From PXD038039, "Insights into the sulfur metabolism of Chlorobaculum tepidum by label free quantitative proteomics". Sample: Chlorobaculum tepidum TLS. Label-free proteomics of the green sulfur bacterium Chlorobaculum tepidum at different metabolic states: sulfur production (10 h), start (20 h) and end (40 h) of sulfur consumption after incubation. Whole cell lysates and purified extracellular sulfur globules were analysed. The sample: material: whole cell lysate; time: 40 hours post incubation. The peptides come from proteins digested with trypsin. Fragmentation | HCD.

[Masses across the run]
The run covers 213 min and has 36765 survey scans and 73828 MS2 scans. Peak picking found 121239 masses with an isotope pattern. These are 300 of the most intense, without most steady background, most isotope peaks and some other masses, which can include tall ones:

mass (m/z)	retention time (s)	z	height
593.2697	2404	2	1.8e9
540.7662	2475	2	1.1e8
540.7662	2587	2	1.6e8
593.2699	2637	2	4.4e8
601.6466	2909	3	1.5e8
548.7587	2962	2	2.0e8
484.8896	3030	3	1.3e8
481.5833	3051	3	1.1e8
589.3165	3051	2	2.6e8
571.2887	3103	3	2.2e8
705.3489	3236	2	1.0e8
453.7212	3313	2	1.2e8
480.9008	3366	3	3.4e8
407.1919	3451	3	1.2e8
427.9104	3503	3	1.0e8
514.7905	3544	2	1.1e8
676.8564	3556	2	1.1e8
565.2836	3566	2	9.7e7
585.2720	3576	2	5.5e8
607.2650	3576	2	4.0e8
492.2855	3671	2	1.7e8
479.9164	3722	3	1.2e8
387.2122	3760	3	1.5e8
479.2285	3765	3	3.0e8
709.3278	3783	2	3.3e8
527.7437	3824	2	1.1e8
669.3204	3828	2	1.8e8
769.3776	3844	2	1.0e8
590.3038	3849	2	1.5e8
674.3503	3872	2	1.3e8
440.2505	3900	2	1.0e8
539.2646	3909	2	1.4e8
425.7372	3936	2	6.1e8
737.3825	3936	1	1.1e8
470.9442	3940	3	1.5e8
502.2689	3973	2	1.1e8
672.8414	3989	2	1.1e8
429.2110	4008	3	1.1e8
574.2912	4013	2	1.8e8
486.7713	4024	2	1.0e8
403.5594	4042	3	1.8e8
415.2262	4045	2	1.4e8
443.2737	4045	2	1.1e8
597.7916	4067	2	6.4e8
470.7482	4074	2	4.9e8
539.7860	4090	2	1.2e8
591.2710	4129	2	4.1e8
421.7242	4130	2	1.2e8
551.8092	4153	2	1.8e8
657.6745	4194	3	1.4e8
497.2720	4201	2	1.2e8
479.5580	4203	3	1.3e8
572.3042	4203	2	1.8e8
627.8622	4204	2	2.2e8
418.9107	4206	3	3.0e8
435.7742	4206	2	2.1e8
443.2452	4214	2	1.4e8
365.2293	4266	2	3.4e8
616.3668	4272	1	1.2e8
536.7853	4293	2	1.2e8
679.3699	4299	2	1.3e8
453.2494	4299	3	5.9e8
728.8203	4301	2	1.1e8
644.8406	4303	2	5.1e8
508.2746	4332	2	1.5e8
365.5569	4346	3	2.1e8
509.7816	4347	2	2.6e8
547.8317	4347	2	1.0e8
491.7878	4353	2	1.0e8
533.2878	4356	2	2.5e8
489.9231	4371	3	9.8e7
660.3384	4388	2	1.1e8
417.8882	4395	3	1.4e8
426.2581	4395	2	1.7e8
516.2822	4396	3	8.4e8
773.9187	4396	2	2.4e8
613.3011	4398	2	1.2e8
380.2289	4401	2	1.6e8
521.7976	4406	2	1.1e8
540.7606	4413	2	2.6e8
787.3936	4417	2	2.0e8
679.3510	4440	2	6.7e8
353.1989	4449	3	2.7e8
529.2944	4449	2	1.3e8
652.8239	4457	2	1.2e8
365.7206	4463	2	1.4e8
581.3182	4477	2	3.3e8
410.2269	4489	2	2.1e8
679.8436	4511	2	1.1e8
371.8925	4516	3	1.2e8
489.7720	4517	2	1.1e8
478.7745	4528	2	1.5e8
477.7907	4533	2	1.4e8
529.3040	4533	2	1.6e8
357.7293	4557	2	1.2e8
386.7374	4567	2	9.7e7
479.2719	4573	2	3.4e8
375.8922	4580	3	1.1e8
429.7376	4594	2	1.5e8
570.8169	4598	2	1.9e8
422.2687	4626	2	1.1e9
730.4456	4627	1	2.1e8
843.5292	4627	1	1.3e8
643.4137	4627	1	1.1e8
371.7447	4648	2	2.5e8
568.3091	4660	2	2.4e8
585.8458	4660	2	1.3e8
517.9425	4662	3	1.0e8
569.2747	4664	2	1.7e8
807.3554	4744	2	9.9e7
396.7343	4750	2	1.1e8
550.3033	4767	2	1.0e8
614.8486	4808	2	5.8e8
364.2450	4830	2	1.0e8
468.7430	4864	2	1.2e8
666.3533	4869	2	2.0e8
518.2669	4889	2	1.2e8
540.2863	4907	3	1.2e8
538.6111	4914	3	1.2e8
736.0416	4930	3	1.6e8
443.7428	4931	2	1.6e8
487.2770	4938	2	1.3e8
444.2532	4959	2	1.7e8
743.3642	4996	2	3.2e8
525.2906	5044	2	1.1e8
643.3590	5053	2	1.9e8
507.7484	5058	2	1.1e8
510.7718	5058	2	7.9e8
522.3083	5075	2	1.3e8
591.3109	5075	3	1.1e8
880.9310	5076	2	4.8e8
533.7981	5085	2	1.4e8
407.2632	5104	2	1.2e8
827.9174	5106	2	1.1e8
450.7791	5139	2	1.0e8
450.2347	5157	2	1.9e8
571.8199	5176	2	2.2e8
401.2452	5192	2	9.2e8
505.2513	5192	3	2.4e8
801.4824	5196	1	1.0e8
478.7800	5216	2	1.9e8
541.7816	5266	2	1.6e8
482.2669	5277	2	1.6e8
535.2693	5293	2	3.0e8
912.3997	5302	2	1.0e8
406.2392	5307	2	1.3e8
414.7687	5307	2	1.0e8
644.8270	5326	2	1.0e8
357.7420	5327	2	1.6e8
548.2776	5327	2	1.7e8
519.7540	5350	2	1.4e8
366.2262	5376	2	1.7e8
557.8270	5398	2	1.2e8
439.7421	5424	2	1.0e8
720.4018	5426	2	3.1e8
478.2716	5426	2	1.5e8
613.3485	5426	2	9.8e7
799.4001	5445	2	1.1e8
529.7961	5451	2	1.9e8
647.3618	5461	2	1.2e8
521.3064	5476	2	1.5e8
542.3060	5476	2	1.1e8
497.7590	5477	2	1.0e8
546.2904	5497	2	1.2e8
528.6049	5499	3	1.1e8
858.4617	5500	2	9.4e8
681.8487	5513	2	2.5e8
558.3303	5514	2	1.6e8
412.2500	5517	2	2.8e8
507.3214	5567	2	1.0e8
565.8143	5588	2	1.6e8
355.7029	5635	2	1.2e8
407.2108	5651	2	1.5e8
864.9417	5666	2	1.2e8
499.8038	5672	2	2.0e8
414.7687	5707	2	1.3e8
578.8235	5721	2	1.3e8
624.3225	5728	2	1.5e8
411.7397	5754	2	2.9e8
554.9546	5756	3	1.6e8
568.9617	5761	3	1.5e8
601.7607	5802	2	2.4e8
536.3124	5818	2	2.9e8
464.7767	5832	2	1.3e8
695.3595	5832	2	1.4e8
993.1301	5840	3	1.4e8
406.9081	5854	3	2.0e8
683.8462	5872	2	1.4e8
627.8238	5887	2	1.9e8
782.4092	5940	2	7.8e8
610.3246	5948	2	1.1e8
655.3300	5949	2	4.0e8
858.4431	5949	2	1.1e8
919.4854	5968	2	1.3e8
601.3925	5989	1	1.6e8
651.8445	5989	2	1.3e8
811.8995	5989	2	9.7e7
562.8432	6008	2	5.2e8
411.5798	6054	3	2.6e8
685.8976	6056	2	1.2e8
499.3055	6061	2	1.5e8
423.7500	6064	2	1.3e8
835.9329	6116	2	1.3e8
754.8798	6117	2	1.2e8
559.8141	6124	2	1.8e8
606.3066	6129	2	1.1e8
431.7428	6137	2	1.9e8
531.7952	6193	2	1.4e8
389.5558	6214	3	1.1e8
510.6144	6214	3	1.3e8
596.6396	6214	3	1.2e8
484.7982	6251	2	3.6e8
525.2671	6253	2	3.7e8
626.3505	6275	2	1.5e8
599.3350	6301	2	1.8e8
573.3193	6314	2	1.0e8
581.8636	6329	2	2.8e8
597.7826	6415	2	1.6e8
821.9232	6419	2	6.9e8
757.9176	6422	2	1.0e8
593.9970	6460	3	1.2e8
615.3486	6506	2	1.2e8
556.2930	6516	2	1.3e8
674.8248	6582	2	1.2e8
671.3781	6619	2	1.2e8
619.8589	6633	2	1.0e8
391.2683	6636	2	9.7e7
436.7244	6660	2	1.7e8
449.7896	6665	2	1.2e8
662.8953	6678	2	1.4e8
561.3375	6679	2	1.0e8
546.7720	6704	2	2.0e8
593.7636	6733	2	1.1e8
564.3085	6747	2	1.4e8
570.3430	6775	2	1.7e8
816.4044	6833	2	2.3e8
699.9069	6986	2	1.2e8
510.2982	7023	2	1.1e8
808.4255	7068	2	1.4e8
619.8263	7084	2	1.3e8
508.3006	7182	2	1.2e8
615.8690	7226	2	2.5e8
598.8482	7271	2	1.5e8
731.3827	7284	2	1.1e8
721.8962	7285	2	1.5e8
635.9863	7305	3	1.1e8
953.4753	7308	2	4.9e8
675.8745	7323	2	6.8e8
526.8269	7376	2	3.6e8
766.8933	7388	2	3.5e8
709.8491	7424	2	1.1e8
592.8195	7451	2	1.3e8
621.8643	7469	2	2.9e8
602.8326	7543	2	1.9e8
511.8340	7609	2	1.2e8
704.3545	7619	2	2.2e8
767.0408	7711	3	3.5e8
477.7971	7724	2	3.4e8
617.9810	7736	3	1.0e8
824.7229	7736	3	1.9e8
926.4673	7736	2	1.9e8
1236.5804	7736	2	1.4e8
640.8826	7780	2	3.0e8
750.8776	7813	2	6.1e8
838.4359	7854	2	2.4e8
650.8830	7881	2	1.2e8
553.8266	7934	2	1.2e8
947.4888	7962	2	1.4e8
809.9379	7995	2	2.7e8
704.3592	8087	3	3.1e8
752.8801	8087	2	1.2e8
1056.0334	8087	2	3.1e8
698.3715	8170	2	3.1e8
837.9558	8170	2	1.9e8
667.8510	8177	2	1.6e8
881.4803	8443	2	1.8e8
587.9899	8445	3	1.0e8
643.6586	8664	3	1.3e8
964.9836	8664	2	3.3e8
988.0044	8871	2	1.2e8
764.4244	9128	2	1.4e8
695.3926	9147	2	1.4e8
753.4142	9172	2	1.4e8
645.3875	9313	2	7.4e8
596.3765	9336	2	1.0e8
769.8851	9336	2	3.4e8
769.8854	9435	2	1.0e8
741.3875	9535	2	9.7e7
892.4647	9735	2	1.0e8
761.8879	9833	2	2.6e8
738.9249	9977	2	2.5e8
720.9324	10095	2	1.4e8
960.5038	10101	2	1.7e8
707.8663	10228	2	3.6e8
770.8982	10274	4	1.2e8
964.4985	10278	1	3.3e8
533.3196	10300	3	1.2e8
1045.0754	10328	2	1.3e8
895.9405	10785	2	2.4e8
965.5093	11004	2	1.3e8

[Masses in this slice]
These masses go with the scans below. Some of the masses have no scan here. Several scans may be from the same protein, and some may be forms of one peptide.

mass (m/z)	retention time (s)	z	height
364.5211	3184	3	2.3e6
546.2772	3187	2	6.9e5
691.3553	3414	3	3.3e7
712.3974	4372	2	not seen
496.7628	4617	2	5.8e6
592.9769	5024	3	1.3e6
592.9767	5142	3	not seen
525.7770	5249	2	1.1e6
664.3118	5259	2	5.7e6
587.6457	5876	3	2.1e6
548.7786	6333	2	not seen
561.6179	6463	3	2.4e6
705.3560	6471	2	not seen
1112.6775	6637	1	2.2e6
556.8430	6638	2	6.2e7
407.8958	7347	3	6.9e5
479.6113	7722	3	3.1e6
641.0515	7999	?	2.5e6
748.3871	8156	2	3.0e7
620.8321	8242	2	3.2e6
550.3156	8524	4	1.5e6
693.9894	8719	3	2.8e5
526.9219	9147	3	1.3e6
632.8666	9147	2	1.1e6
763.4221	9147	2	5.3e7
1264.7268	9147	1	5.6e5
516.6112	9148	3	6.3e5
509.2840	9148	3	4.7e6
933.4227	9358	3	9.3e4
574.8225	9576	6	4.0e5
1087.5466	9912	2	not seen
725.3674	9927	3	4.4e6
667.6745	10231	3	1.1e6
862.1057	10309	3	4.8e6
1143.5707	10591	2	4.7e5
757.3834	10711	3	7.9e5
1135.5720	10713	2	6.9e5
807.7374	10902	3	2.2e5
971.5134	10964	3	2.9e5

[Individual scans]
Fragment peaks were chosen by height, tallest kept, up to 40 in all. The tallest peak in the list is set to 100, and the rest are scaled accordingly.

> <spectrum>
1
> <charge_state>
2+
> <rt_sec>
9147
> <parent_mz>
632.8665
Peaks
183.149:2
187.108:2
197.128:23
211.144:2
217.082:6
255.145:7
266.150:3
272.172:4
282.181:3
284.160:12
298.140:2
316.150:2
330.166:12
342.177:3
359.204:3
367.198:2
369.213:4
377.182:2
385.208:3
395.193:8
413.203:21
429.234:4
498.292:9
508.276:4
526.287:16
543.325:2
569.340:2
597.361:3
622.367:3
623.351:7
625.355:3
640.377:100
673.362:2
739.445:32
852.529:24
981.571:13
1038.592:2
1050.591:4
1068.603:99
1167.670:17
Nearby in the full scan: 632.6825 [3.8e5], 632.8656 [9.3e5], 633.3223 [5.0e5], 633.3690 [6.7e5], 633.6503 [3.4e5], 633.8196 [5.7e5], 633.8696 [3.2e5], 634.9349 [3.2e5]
Suggested sequence: PVSELVPLASPR - 99%
Fragment annotation:
internal PL-CO	183.149
internal VS	187.108
b2	197.128
internal PL	211.144
internal SE	217.082
y2-NH3	255.145
b3-H2O	266.150
y2	272.172
internal PLA	282.181
b3	284.160
internal VSE-H2O	298.140
internal VSE	316.150
internal SEL	330.166
y3-NH3	342.177
y3	359.204
internal PLAS	369.213
a4	385.208
b4-H2O	395.193
b4	413.203
internal VSEL	429.234
a5	498.292
b5-H2O	508.276
b5	526.287
y5	543.325
a6	597.361
y6-H2O	622.367
y6-NH3	623.351
b6	625.355
y6	640.377
y7	739.445
y8	852.529
y9	981.571
y10-H2O	1050.591
y10	1068.603
y11	1167.670

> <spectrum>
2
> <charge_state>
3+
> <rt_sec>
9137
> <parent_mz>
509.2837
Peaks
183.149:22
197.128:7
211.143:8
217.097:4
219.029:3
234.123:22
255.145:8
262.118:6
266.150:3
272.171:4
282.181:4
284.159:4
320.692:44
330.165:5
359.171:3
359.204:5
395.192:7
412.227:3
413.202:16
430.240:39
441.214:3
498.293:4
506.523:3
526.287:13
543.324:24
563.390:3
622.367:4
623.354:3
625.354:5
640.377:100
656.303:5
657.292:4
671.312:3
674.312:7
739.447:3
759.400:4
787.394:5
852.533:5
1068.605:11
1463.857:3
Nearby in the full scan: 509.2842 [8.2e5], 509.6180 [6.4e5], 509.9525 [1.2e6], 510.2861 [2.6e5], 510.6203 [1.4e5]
Against scan 1, the neutral mass is about 261.11 Da heavier. The two peak together, so the shorter may have broken off the longer in the ion source. Shared peaks include that scan's y2, y3, y5, y6, y7, y8 and y10. Shifted by that mass: that scan's b4 to 674.312 (b6 here), b5 to 787.394 (b7 here).
Suggested sequence: NFPVSELVPLASPR - 99%
Fragment annotation:
internal PL-CO	183.149
internal PV	197.128
internal PL	211.143
a2	234.123
y2-NH3	255.145
b2	262.118
internal PVS-H2O	266.150
y2	272.171
internal PLA	282.181
internal PVS	284.159
y6^2+	320.692
internal SEL	330.165
b3	359.171
y3	359.204
y4-H2O	412.227
internal PVSE	413.202
y4	430.240
b4-NH3	441.214
y10-NH3^2+	526.287
y5	543.324
y6-H2O	622.367
y6-NH3	623.354
internal PVSELV	625.354
y6	640.377
b6-H2O	656.303
b6-NH3	657.292
b6	674.312
y7	739.447
a7	759.400
b7	787.394
y8	852.533
y10	1068.605

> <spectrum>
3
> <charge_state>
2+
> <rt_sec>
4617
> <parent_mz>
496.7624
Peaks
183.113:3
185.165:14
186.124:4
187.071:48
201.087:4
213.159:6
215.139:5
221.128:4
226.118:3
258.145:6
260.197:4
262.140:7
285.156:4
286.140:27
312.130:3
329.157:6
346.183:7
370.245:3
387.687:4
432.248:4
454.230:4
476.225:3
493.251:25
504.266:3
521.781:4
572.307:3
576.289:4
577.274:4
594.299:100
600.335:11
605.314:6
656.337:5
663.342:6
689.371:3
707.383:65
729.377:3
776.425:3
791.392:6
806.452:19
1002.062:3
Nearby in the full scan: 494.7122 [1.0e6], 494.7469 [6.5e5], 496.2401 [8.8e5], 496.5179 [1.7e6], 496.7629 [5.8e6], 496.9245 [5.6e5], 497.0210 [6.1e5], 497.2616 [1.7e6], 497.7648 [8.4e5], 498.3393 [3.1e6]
Suggested sequence: GEVITFNGR - 99%
Fragment annotation:
internal VI-CO	185.165
b2	187.071
internal VI	213.159
internal IT	215.139
a3	258.145
b3	286.140
y3-NH3	329.157
y3	346.183
y4-NH3	476.225
y4	493.251
y5-H2O	576.289
y5-NH3	577.274
y5	594.299
y6-H2O	689.371
y6	707.383
y7	806.452

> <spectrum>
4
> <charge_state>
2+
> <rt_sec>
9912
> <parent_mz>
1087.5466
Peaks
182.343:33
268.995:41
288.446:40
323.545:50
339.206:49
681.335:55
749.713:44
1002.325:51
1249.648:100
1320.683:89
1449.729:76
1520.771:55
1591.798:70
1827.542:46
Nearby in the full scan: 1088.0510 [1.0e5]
Suggested sequence: EWAPVAAEAGAIVIDNSSAFR - 90%
Fragment annotation:
y6	681.335
y12	1249.648
y13	1320.683
y14	1449.729
y15	1520.771
y16	1591.798

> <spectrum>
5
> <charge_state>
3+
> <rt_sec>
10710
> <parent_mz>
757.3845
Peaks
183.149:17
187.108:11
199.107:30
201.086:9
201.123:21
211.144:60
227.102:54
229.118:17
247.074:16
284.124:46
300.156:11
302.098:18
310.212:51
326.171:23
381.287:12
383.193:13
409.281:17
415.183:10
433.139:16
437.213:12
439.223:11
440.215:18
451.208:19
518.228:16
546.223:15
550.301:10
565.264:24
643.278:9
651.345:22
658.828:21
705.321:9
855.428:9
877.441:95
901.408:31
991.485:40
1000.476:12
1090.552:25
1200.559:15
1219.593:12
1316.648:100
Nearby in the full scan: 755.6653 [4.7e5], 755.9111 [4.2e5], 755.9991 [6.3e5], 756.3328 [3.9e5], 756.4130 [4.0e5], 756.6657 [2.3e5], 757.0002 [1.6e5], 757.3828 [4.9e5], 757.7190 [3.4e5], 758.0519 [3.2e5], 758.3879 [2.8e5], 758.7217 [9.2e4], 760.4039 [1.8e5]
Suggested sequence: MDEGIPLVVPEVNPETIFDR - 99%
Fragment annotation:
internal IP-CO	183.149
internal PE-CO	199.107
internal EV-CO	201.123
internal IP	211.144
internal PE	227.102
internal EV	229.118
b2	247.074
internal EGI	300.156
internal DEG	302.098
internal PLV	310.212
internal VPE	326.171
internal PLVV	409.281
internal DEGI	415.183
b4	433.139
y3	437.213
y7^2+	439.223
internal PEVN	440.215
a5	518.228
b5	546.223
y4	550.301
b6	643.278
y5	651.345
y11^2+	658.828
b8	855.428
y7	877.441
y8	991.485
y9	1090.552
y10	1219.593
y11	1316.648

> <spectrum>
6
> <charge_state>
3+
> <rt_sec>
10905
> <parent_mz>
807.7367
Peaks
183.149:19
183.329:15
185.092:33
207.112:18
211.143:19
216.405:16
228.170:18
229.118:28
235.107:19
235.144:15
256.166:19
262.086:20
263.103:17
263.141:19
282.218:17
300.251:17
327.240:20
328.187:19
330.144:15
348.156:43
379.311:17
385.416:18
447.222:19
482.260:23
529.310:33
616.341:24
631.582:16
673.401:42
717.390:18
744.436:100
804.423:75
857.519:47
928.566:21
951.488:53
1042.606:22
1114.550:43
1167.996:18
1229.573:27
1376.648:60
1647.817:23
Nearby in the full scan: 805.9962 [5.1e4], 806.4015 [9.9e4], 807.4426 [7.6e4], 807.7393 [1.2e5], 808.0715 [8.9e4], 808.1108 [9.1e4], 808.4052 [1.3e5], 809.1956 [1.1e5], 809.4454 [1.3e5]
Suggested sequence: SPYVVDLATVFDYFSTSPERK - 99%
Fragment annotation:
b2	185.092
internal FS-CO	207.112
internal DL	229.118
internal FS	235.107
internal YV-CO	235.144
internal FD	263.103
internal YV	263.141
internal VDL	328.187
b3-H2O	330.144
b3	348.156
b4	447.222
y4	529.310
y5	616.341
y6	717.390
y7	804.423
y8	951.488
y9	1114.550
y10	1229.573
y11	1376.648
y14	1647.817

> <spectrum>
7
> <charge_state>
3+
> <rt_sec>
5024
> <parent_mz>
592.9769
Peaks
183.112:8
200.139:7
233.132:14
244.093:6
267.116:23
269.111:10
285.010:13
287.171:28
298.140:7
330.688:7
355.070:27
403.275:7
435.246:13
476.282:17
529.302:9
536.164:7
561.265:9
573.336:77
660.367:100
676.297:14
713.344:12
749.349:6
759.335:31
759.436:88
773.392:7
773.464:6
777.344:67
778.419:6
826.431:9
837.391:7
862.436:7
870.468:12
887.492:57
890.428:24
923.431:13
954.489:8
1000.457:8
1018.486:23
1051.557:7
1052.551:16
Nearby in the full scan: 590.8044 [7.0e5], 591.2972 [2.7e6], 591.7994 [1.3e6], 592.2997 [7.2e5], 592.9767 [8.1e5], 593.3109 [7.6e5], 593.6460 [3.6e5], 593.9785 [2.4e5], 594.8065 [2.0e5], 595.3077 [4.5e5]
Suggested sequence: KIM(ox)GDDTIQVSPTTVR - 99%
Fragment annotation:
y5^2+	287.171
y6^2+	330.688
y8-H2O^2+	435.246
y4	476.282
b5	561.265
y5	573.336
y6	660.367
b6	676.297
b7-CH4SO	713.344
a7	749.349
b7-H2O	759.335
y7	759.436
b7	777.344
b8-CH4SO	826.431
a8	862.436
y8-NH3	870.468
y8	887.492
b8	890.428
b9-CH4SO	954.489
b9	1018.486

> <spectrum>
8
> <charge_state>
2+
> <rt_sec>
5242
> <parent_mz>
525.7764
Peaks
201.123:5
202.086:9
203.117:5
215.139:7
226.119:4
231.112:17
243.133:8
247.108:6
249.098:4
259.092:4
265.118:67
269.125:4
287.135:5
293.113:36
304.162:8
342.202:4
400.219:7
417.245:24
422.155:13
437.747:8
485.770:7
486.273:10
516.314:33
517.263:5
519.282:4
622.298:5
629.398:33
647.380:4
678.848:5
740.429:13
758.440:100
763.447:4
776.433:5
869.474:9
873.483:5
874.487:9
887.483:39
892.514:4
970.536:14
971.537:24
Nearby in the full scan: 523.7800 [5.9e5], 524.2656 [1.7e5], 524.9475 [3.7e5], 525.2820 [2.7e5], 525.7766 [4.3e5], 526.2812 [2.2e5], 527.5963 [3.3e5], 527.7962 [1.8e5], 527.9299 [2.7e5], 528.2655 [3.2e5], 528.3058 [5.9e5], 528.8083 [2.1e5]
Suggested sequence: YEELVLER - 99%
Fragment annotation:
internal EL-CO	215.139
internal EL	243.133
internal EE	259.092
a2	265.118
y2-NH3	287.135
b2	293.113
y2	304.162
internal ELV	342.202
y3-NH3	400.219
y3	417.245
b3	422.155
y4	516.314
precursor-NH3^2+	517.263
y5	629.398
y6-H2O	740.429
y6	758.440
y7-H2O	869.474
y7	887.483

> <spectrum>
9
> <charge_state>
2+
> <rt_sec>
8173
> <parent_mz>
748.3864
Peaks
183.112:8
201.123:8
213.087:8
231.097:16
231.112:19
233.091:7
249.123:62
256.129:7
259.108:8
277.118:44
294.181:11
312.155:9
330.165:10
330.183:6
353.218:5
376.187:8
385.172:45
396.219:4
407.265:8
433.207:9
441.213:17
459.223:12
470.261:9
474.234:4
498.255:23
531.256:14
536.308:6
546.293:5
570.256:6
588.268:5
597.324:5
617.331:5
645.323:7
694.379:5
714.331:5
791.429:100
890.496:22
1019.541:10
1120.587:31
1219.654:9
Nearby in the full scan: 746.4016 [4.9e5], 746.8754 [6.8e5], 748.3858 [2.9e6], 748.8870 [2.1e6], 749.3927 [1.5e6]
Suggested sequence: EFVTEVPSAEIFK - 99%
Fragment annotation:
internal VT-H2O	183.112
internal VT	201.123
internal TE-H2O	213.087
internal TE	231.097
a2	249.123
internal PSA	256.129
b2-H2O	259.108
b2	277.118
y2	294.181
internal VTE-H2O	312.155
internal VTE	330.165
b3	376.187
internal PSAE	385.172
y7^2+	396.219
y3	407.265
b4-H2O	459.223
internal PSAEI	498.255
y4	536.308
b5-H2O	588.268
internal PSAEIF	645.323
y6	694.379
y7	791.429
y8	890.496
y9	1019.541
y10	1120.587
y11	1219.654

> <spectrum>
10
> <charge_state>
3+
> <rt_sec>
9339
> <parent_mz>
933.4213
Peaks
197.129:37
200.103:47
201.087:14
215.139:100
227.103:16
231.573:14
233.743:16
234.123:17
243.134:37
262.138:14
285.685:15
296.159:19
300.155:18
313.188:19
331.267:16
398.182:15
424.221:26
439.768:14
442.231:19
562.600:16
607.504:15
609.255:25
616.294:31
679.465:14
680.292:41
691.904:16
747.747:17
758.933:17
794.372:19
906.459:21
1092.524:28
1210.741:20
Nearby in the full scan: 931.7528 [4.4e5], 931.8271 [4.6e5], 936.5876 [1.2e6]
Suggested sequence: no peptide assigned

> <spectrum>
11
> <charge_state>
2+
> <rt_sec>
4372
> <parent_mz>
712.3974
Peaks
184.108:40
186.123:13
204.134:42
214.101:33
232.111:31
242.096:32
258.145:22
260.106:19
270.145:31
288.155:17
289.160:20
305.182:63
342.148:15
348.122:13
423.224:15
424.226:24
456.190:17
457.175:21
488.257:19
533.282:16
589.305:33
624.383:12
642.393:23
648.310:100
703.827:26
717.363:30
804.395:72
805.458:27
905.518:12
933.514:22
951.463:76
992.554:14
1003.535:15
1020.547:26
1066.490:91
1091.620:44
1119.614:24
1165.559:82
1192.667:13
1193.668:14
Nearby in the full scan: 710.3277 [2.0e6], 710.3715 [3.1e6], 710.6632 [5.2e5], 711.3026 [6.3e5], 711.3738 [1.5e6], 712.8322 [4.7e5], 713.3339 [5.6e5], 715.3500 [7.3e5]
Suggested sequence: RVVVSTYQSVTGK - 99%
Fragment annotation:
y2-H2O	186.123
y2	204.134
internal VTG	258.145
y3-NH3	288.155
y3	305.182
b6-H2O	624.383
b6	642.393
b7	805.458
a8	905.518
b8	933.514
a9	992.554
b9	1020.547
a10	1091.620
b10	1119.614
Likely also present: QMVDFSQTAQNR [z=2] - b2 260.106, y2 289.160, y4 488.257, y5 589.305, y6 717.363, y7 804.395, y8 951.463, y9 1066.490, y10 1165.559

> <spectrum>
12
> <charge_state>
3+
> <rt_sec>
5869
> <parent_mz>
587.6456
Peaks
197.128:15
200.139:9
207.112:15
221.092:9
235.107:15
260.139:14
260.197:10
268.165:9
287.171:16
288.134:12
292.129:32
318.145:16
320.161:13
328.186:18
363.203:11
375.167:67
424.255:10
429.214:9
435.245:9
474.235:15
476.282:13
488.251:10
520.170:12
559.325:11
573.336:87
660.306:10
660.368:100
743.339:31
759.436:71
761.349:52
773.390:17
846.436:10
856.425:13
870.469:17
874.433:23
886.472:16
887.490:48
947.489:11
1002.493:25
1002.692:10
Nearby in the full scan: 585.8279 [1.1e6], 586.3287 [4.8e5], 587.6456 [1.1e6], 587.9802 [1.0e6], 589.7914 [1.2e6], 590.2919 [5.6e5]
Against scan 7, this peptide measures about 15.99 Da lighter. The peaks in common include that scan's y4, y5, y5^2+, y6, y7 and y8. Shifted by that mass: scan 7's b6 to 660.306, b7 to 761.349, b8 to 874.433, b9 to 1002.493.
Suggested sequence: KIMGDDTIQVSPTTVR - 90%
Fragment annotation:
b4-NH3^2+	207.112
y5^2+	287.171
y8-H2O^2+	435.245
y4	476.282
y5	573.336
b6	660.306
y6	660.368
b7-H2O	743.339
y7	759.436
b7	761.349
a8	846.436
b8-H2O	856.425
y8-NH3	870.469
b8	874.433
y8	887.490
b9	1002.493

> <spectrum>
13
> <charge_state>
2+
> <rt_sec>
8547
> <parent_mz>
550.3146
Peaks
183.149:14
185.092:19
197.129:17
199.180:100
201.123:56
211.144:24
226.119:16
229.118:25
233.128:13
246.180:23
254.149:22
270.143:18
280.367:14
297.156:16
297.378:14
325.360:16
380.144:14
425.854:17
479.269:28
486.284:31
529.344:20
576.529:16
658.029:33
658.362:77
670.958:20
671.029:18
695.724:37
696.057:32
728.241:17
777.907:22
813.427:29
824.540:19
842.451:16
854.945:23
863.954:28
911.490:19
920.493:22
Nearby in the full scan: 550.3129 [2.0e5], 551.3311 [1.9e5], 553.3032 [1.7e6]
Suggested sequence: unknown

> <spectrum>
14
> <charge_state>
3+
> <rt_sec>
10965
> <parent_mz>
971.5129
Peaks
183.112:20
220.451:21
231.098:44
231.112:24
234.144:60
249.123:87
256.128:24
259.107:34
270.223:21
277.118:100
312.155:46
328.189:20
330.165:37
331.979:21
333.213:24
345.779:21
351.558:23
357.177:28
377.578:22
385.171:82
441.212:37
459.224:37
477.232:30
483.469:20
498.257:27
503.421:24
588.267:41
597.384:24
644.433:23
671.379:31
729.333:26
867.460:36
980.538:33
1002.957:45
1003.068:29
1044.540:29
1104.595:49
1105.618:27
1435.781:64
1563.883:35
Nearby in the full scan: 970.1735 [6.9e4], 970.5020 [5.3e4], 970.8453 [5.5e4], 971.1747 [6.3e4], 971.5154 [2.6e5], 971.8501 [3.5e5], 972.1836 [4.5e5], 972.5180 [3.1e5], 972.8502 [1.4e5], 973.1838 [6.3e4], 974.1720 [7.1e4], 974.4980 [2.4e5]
Suggested sequence: EFVTEVPSAEIFKGVDIALFSAGATVSK - 90%
Fragment annotation:
internal TE	231.098
y2	234.144
a2	249.123
internal PSA	256.128
b2-H2O	259.107
b2	277.118
internal VTE-H2O	312.155
internal VDI	328.189
internal VTE	330.165
y3	333.213
internal PSAE	385.171
b4-H2O	459.224
b4	477.232
internal PSAEI	498.257
b5-H2O	588.267
y9	867.460
y10	980.538
y22^2+	1104.595
y15	1435.781
y16	1563.883

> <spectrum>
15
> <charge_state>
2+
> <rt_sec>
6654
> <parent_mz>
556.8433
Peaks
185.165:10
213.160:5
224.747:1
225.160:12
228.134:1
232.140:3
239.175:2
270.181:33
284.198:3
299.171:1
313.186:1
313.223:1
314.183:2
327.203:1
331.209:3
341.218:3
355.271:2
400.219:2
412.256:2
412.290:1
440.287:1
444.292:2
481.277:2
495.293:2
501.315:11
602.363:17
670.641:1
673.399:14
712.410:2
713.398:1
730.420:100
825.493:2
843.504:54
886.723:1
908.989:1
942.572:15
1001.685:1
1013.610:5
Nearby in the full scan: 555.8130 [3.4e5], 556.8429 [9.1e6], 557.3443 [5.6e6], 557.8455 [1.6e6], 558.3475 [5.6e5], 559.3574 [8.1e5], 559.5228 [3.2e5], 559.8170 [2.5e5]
Suggested sequence: VAVLGATGLVGR - 99%
Fragment annotation:
internal VL-CO	185.165
internal VL	213.160
y2	232.140
b3	270.181
internal AVL	284.198
y3-NH3	314.183
internal GLVG	327.203
y3	331.209
internal AVLG	341.218
a5	412.290
b5	440.287
y4	444.292
y5	501.315
y6	602.363
y7	673.399
y8-H2O	712.410
y8-NH3	713.398
y8	730.420
y9-H2O	825.493
y9	843.504
y10	942.572
y11	1013.610

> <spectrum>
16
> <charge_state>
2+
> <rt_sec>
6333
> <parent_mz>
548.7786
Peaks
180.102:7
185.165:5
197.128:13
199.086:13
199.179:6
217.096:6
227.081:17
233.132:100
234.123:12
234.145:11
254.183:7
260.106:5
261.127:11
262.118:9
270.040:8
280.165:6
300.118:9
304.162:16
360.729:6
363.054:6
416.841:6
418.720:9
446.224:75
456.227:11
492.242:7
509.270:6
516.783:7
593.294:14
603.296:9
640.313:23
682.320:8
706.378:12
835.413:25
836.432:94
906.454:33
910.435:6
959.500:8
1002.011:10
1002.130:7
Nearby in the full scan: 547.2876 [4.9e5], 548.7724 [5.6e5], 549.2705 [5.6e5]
Suggested sequence: M(ox)LPVMQFSK - 95%
Fragment annotation:
b2-CH4SO	197.128
a2	233.132
y2	234.145
internal MQ	260.106
b2	261.127
y7^2+	418.720
internal PVMQ	456.227
y4-NH3	492.242
y4	509.270
precursor-CH4SO^2+	516.783
internal PVMQF	603.296
y5	640.313
y7	836.432

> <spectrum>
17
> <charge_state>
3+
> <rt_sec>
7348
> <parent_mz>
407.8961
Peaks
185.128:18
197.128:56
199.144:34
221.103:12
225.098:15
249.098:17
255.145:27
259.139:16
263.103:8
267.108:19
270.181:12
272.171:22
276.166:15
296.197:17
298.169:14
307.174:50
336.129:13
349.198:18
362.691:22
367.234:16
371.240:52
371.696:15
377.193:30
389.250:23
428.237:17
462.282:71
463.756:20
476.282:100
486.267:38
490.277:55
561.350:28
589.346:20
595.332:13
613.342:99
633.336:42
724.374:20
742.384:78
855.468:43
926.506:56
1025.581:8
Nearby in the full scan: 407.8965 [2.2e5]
Suggested sequence: RGYIVFDVPR - 99%
Fragment annotation:
y2-NH3	255.145
y2	272.171
a3	349.198
y3	371.240
b3	377.193
a4	462.282
y4	486.267
b4	490.277
a5	561.350
b5	589.346
y5	633.336

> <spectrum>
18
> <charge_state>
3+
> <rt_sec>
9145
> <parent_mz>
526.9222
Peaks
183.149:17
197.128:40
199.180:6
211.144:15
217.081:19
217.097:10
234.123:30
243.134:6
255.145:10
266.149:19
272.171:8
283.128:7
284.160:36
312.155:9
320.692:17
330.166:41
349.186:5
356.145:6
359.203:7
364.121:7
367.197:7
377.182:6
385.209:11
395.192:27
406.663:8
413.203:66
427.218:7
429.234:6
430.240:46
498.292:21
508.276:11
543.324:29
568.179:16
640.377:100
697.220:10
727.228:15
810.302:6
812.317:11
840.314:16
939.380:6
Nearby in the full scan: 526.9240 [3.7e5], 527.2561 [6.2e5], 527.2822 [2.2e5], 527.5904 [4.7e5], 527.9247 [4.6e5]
Relative to scan 2, the neutral mass is about 52.92 Da heavier. Shared peaks include that scan's y2, y3, y4, y5, y6 and y6^2+. Moved by the same mass: scan 2's b6 to 727.228, b7 to 840.314.
Suggested sequence: NFPVSELVPLASPR, carrying an iron(III) ion in place of three protons (+52.911 Da) at an undetermined site - 90%
Fragment annotation:
a2	234.123
y2-NH3	255.145
internal PVS-H2O	266.149
y2	272.171
internal PVS	284.160
y6^2+	320.692
y3	359.203
y4	430.240
y5	543.324
y6	640.377
b6	727.228
a7	812.317
b7	840.314
b8	939.380

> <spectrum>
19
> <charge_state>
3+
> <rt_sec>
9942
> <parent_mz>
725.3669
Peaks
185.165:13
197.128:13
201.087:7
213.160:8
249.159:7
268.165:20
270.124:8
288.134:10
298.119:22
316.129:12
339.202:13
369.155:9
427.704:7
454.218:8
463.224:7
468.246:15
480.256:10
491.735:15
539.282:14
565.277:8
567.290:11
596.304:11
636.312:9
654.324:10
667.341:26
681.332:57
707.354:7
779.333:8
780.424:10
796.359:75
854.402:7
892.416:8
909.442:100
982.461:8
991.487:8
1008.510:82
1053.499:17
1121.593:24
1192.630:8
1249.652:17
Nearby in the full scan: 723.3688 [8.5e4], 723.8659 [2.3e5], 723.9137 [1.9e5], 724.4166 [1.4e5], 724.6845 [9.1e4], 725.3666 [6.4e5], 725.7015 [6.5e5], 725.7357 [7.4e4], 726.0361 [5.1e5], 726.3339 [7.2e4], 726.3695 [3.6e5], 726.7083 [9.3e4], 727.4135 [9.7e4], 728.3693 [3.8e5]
Suggested sequence: EWAPVAAEAGAIVIDNSSAFR - 99%
Fragment annotation:
internal IV-CO	185.165
internal PV	197.128
internal AE	201.087
internal IV	213.160
internal APV	268.165
a2	288.134
b2-H2O	298.119
b2	316.129
internal APVA	339.202
b3-H2O	369.155
internal PVAAE	468.246
y4	480.256
internal PVAAEA	539.282
b5-H2O	565.277
y5	567.290
b6-H2O	636.312
b6	654.324
y6	681.332
b7-H2O	707.354
y7-NH3	779.333
y7	796.359
b8	854.402
y8-NH3	892.416
y8	909.442
b10	982.461
y9-NH3	991.487
y9	1008.510
b11	1053.499
y10	1121.593
y11	1192.630
y12	1249.652

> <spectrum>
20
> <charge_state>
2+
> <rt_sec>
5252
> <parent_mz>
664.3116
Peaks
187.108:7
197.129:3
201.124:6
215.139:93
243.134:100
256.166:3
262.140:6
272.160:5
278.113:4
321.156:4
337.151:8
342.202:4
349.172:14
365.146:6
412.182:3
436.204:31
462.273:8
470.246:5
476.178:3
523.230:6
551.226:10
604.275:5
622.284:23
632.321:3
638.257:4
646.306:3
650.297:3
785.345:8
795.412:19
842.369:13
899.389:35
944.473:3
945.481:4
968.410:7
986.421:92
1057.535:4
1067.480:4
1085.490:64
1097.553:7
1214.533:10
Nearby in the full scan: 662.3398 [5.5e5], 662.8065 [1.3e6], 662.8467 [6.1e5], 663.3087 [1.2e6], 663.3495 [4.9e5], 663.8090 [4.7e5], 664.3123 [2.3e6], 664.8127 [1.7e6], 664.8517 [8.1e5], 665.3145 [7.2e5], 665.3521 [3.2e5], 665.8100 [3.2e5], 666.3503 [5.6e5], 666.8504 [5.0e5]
Suggested sequence: LEVSGGYWSSDK - 99%
Fragment annotation:
internal VS	187.108
a2	215.139
b2	243.134
y2	262.140
internal GGY	278.113
b3	342.202
y3	349.172
internal SGGY	365.146
y4	436.204
internal WSSD	476.178
y5-H2O	604.275
y5	622.284
y6	785.345
y7	842.369
y8	899.389
y9-H2O	968.410
y9	986.421
y10-H2O	1067.480
y10	1085.490
y11	1214.533

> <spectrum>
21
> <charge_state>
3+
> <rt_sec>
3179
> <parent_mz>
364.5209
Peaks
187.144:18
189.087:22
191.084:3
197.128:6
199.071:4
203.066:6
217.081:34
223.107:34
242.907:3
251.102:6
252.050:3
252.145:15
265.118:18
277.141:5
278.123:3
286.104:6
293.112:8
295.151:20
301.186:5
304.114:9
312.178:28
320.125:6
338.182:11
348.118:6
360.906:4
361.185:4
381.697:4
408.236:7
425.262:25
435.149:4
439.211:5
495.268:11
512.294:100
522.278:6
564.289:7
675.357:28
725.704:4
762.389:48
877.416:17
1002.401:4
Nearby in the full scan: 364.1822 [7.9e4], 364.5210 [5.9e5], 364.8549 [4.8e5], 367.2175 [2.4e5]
Suggested sequence: ITDSYSLHR - 99%
Fragment annotation:
a2	187.144
internal TD-CO	189.087
b2-H2O	197.128
internal TD-H2O	199.071
internal DS	203.066
internal TD	217.081
internal SY-CO	223.107
internal SY	251.102
internal TDS-H2O	286.104
y2-NH3	295.151
internal TDS	304.114
y2	312.178
y5^2+	338.182
y6^2+	381.697
y3-NH3	408.236
y3	425.262
y7^2+	439.211
y4-NH3	495.268
y4	512.294
y5	675.357
y6	762.389
y7	877.416

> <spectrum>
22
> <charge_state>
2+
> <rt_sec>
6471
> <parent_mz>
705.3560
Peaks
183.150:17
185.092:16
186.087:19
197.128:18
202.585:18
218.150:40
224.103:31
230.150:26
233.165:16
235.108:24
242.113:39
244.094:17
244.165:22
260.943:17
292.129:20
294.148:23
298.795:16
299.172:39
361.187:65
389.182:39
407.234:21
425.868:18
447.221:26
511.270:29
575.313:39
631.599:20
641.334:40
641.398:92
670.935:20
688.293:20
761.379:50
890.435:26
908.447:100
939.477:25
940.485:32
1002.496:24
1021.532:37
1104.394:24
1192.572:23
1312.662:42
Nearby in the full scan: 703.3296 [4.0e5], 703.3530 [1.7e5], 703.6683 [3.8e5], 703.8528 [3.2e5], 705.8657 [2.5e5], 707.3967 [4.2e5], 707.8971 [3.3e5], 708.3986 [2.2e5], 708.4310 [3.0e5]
Suggested sequence: PSGFLFADKGGDAK - 99%
Fragment annotation:
b2	185.092
y2	218.150
b3-H2O	224.103
b3	242.113
internal GDA	244.094
internal SGF	292.129
a4	361.187
b4	389.182
y5	447.221
y10^2+	511.270
y6	575.313
y8	761.379
y9-H2O	890.435
y9	908.447
b10-H2O	1002.496
y10	1021.532
b12	1192.572
y13	1312.662

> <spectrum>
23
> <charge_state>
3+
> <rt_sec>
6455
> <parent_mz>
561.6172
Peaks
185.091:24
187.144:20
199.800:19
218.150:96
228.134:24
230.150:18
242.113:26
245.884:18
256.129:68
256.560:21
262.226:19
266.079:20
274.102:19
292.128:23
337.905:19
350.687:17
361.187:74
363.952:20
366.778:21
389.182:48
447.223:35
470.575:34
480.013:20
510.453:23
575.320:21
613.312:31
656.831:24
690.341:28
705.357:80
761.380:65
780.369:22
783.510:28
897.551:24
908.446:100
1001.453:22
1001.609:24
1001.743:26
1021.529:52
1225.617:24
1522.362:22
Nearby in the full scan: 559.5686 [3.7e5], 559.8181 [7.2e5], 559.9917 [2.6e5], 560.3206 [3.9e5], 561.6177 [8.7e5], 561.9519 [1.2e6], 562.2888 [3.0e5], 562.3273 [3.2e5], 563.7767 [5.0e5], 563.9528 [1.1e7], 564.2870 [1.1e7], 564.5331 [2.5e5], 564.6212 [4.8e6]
Against scan 22, this peptide measures about 273.13 Da heavier. Shared peaks include that scan's y2, y5, y6, y8, y9 and y10.
Suggested sequence: SSVPSGFLFADKGGDAK - 99%
Fragment annotation:
internal PS	185.091
y2	218.150
internal PSG	242.113
b3-H2O	256.129
internal SGF	292.128
internal PSGF	389.182
y5	447.223
y14^3+	470.575
y6	575.320
y12^2+	613.312
y13^2+	656.831
y7	690.341
y14^2+	705.357
y8	761.380
y9	908.446
y10	1021.529
y12	1225.617

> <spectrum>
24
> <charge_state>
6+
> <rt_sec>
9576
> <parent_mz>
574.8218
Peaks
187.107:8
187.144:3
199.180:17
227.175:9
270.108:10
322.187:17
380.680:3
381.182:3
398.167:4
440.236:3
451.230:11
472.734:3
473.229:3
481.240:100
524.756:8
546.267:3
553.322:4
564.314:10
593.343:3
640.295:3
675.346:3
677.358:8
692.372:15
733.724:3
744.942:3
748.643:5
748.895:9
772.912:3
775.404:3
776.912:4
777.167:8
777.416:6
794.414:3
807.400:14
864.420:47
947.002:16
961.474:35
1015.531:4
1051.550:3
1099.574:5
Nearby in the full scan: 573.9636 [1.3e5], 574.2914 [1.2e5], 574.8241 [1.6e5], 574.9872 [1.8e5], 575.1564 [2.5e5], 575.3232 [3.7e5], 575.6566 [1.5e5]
Suggested sequence: ILILSDRPPLQPAHGELVSRPVPEEFLQHR - 60%
Fragment annotation:
a2	199.180
b2	227.175
y3	440.236
y4	553.322
y17^3+	677.358
y16^2+	947.002
y17^2+	1015.531
y19^2+	1099.574

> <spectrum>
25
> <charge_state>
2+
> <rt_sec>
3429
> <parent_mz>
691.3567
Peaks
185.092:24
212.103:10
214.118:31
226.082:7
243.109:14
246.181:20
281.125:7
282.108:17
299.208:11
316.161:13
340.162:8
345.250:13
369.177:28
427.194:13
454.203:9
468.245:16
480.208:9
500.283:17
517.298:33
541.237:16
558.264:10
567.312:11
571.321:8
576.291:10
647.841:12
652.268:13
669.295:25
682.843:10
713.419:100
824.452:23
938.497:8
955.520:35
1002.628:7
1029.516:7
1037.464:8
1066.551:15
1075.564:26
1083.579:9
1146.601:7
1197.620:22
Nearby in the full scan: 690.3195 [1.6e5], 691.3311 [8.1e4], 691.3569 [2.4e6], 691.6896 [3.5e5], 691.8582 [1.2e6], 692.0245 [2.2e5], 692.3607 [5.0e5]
Suggested sequence: SPNQNQPVGDVVK - 99%
Fragment annotation:
b2	185.092
internal PN	212.103
internal NQ	243.109
y2	246.181
b3-H2O	281.125
b3-NH3	282.108
internal PNQ	340.162
y3	345.250
internal PVGD	369.177
b4	427.194
internal PNQN	454.203
internal PVGDV	468.245
y5	517.298
b5	541.237
internal PVGDVV	567.312
y12^2+	647.841
b6-NH3	652.268
b6	669.295
precursor-NH3^2+	682.843
y7	713.419
y8-NH3	824.452
y9-NH3	938.497
y9	955.520
b10	1037.464
y10-NH3	1066.551
y10	1083.579
y11	1197.620
Likely also present: AAAIQPSAESAPQAAHAPQQK [z=3] - b3 214.118, y4 500.283, y5 571.321, y10 1075.564, y11 1146.601

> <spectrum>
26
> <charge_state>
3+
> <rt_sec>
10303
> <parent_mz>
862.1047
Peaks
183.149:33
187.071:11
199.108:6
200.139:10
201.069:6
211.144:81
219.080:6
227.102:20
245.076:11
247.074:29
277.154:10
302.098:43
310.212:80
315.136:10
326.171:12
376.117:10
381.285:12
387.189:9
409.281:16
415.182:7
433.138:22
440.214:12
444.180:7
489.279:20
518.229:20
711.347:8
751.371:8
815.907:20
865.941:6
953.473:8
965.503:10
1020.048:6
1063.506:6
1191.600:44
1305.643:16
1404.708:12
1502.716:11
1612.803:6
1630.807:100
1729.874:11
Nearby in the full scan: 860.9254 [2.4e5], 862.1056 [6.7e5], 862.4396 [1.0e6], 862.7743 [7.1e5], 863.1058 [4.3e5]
Relative to scan 5, this peptide measures about 314.16 Da heavier. Recurring here: that scan's b2 and b4. Shifted by that mass: that scan's y3 to 751.371 (y6 here), y5 to 965.503 (y8 here), y7 to 1191.600 (y10 here), y8 to 1305.643 (y11 here), y9 to 1404.708 (y12 here).
Suggested sequence: MDEGIPLVVPEVNPETIFDREGK - 99%
Fragment annotation:
internal IP-CO	183.149
internal EG	187.071
internal PE-CO	199.108
internal IP	211.144
a2	219.080
internal PE	227.102
internal DE	245.076
b2	247.074
internal DEG	302.098
internal PLV	310.212
internal VPE	326.171
b3	376.117
internal PLVV	409.281
internal DEGI	415.182
b4	433.138
internal PEVN	440.214
y4	489.279
y6	751.371
y14^2+	815.907
y8	965.503
y18^2+	1020.048
y10	1191.600
y11	1305.643
y12	1404.708
y14-H2O	1612.803
y14	1630.807
y15	1729.874

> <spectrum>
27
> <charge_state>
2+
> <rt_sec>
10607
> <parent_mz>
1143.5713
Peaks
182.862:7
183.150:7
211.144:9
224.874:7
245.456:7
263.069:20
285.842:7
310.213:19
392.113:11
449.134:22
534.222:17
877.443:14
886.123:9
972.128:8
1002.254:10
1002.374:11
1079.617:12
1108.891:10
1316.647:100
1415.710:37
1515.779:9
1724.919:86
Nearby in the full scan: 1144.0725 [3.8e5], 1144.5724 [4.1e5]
Compared with scan 5, this peptide measures about 16.00 Da heavier. Recurring here: that scan's y7 and y11. Shifted by that mass: scan 5's b2 to 263.069, b4 to 449.134.
Suggested sequence: M(ox)DEGIPLVVPEVNPETIFDR - 90%
Fragment annotation:
internal IP-CO	183.150
internal IP	211.144
b2	263.069
internal PLV	310.213
b3	392.113
b4	449.134
y7	877.443
y11	1316.647
y12	1415.710
y15	1724.919

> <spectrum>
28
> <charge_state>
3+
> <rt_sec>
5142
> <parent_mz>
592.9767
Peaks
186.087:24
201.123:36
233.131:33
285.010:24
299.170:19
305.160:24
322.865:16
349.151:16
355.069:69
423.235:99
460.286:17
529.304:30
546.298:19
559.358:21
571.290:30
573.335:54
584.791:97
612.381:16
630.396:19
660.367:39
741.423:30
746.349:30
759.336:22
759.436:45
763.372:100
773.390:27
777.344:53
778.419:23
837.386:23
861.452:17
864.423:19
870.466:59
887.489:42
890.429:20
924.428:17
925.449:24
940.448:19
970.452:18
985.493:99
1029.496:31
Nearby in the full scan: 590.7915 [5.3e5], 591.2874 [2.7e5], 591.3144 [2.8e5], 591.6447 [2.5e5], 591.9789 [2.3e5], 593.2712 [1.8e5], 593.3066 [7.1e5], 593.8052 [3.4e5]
Same precursor as scan 7, but 2 min later. Recurring here: that scan's b7, b8, y5, y6, y7 and y8.
Suggested sequence: KIM(ox)GDDTIQVSPTTVR - 90%
Fragment annotation:
y5	573.335
y6	660.367
y7-H2O	741.423
b7-H2O	759.336
y7	759.436
b7	777.344
y8-NH3	870.466
y8	887.489
b8	890.429

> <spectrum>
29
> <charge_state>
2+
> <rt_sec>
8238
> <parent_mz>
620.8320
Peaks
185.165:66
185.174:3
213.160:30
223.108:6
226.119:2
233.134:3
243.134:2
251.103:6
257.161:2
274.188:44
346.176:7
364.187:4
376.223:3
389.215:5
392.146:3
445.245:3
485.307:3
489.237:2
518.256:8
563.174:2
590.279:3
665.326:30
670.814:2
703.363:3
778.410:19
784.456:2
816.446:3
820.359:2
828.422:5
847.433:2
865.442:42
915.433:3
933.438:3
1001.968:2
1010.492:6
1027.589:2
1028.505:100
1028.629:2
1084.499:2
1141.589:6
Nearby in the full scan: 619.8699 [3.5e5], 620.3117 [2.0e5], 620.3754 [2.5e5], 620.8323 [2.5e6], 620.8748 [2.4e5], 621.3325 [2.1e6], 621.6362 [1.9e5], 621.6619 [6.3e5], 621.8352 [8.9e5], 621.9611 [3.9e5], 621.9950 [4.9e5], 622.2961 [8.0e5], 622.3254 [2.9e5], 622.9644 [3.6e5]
Suggested sequence: VIYSLFEDVR - 99%
Fragment annotation:
a2	185.165
b2	213.160
internal YS-CO	223.108
internal YS	251.103
y2-NH3	257.161
y2	274.188
internal IYS-H2O	346.176
internal IYS	364.187
b3	376.223
y3	389.215
internal FED	392.146
b4-H2O	445.245
y4	518.256
y5	665.326
y6	778.410
y7-H2O	847.433
y7	865.442
y8-H2O	1010.492
y8	1028.505
y9	1141.589
Likely also present: ESGNRFEILLIGQEEK [z=3] - y5 590.279, y6 703.363, y7 816.446, b7 820.359, b8 933.438

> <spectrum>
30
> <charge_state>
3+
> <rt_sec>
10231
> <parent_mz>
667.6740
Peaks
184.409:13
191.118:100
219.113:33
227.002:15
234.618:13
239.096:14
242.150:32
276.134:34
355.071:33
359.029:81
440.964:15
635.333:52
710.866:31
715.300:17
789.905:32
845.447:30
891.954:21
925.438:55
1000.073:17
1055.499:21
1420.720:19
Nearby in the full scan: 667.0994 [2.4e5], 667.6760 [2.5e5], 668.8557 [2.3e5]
Suggested sequence: AFGFGLLQIEPLKDN(deam)SNH - 45%; else AFGFGLLQIEPLKDNSN(deam)H - 40%
Fragment annotation (best match):
a2	191.118
b2	219.113
internal LQ	242.150
b3	276.134
y6	715.300
y14^2+	789.905
y16^2+	891.954
y8	925.438

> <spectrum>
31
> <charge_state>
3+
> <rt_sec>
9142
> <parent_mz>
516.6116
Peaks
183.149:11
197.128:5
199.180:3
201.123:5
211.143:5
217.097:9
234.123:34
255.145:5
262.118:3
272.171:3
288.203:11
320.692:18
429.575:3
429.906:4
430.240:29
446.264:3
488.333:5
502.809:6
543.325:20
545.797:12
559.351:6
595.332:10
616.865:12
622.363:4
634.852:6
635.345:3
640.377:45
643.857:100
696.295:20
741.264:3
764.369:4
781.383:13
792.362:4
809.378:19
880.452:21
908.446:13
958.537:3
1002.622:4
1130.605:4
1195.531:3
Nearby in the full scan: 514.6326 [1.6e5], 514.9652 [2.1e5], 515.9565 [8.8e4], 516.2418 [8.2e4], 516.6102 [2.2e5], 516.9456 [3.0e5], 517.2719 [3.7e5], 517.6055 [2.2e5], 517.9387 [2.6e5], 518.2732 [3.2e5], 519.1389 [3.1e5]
Relative to scan 2, the neutral mass is about 21.98 Da heavier. The peaks in common include that scan's b2, y2, y4, y5, y6 and y6^2+. Moved by the same mass: scan 2's b6 to 696.295, b7 to 809.378.
Suggested sequence: NFPVSELVPLASPR and a sodium ion in place of a proton (+21.982 Da), position not fixed by the fragments - 90%
Fragment annotation:
internal PL-CO	183.149
internal PV	197.128
internal PL	211.143
a2	234.123
y2-NH3	255.145
b2	262.118
y2	272.171
y6^2+	320.692
y12^3+	429.575
y12^3+ isotope	429.906
y4	430.240
y5	543.325
y10^2+	545.797
y11^2+	595.332
y6-H2O	622.363
y12-H2O^2+	634.852
y12-NH3^2+	635.345
y6	640.377
y12^2+	643.857
b6	696.295
a7	781.383
b7	809.378
a8	880.452
b8	908.446

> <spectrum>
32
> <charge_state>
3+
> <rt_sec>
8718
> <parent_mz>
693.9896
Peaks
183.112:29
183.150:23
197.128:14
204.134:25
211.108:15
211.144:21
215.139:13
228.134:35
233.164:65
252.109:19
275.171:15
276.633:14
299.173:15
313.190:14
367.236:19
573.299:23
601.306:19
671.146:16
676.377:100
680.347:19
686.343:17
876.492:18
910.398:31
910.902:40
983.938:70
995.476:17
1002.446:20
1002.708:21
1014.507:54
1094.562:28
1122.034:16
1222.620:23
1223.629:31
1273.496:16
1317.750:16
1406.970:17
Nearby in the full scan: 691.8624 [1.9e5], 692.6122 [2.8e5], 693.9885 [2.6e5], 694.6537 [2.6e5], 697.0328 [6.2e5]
Suggested sequence: no confident match

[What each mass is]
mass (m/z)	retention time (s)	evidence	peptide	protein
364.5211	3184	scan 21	ITDSYSLHR	CRISPR-associated protein, CT1974 family (Q8KB24)
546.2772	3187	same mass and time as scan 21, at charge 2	ITDSYSLHR	CRISPR-associated protein, CT1974 family (Q8KB24)
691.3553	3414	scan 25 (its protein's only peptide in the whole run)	SPNQNQPVGDVVK	Uncharacterized protein (Q8KFL6) (rests on one peptide)
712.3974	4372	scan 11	RVVVSTYQSVTGK	asd
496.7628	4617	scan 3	GEVITFNGR	asd
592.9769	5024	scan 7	KIM(ox)GDDTIQVSPTTVR	asd
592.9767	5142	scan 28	KIM(ox)GDDTIQVSPTTVR	asd
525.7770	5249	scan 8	YEELVLER	gmhA
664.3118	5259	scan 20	LEVSGGYWSSDK	DUF4352 domain-containing protein (Q8KB32)
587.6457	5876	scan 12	KIMGDDTIQVSPTTVR	asd
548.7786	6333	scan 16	M(ox)LPVMQFSK	CRISPR-associated protein, CT1974 family (Q8KB24)
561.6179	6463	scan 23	SSVPSGFLFADKGGDAK	CRISPR-associated protein, CT1974 family (Q8KB24)
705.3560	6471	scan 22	PSGFLFADKGGDAK	CRISPR-associated protein, CT1974 family (Q8KB24)
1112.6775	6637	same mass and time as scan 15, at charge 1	VAVLGATGLVGR	asd
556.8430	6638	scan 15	VAVLGATGLVGR	asd
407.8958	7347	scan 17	RGYIVFDVPR	DUF4352 domain-containing protein (Q8KB32)
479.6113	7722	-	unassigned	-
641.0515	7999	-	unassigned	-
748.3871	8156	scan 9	EFVTEVPSAEIFK	asd
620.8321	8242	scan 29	VIYSLFEDVR	CRISPR-associated protein, CT1974 family (Q8KB24)
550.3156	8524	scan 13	unassigned	-
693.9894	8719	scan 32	unassigned	-
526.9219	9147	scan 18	NFPVSELVPLASPR + an iron(III) ion in place of three protons (+52.911 Da) (site open)	asd
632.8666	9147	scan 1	PVSELVPLASPR	asd
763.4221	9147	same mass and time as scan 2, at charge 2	NFPVSELVPLASPR	asd
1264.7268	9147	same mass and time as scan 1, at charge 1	PVSELVPLASPR	asd
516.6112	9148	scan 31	NFPVSELVPLASPR with a sodium ion in place of a proton (+21.982 Da) (unlocalised)	asd
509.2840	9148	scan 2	NFPVSELVPLASPR	asd
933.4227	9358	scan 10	unassigned	-
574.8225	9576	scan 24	ILILSDRPPLQPAHGELVSRPVPEEFLQHR (uncertain)	CRISPR-associated protein, CT1974 family (Q8KB24), if the peptide is right
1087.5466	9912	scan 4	EWAPVAAEAGAIVIDNSSAFR	asd
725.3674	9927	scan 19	EWAPVAAEAGAIVIDNSSAFR	asd
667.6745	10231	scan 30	AFGFGLLQIEPLKDN(deam)SNH (site uncertain)	CRISPR-associated protein, CT1974 family (Q8KB24)
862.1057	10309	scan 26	MDEGIPLVVPEVNPETIFDREGK	asd
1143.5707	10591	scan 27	M(ox)DEGIPLVVPEVNPETIFDR	asd
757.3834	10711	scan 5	MDEGIPLVVPEVNPETIFDR	asd
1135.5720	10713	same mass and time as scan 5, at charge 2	MDEGIPLVVPEVNPETIFDR	asd
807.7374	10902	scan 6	SPYVVDLATVFDYFSTSPERK	Uncharacterized protein (Q8KEK8)
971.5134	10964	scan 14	EFVTEVPSAEIFKGVDIALFSAGATVSK	asd

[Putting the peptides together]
- Scans 1, 2, 3, 4, 5, 7, 9, 11, 12, 14, 15, 18, 19, 26, 27, 28 and 31: 11 peptides of Aspartate-semialdehyde dehydrogenase (asd, Q8KB62). These scans cover residues 9-20, 30-43, 46-126, 156-168 and 223-238 of its 338 residues.
- Scans 16, 21, 22, 23, 29 and 30: 6 peptides of CRISPR-associated protein, CT1974 family (CT1974, Q8KB24). These scans cover residues 18-36, 43-59, 146-154 and 192-209 of its 209 residues. Scan 24 may belong here too.
- Scans 17 and 20: 2 peptides of DUF4352 domain-containing protein (CT1966, Q8KB32). These scans cover residues 136-145 and 151-162 of its 170 residues.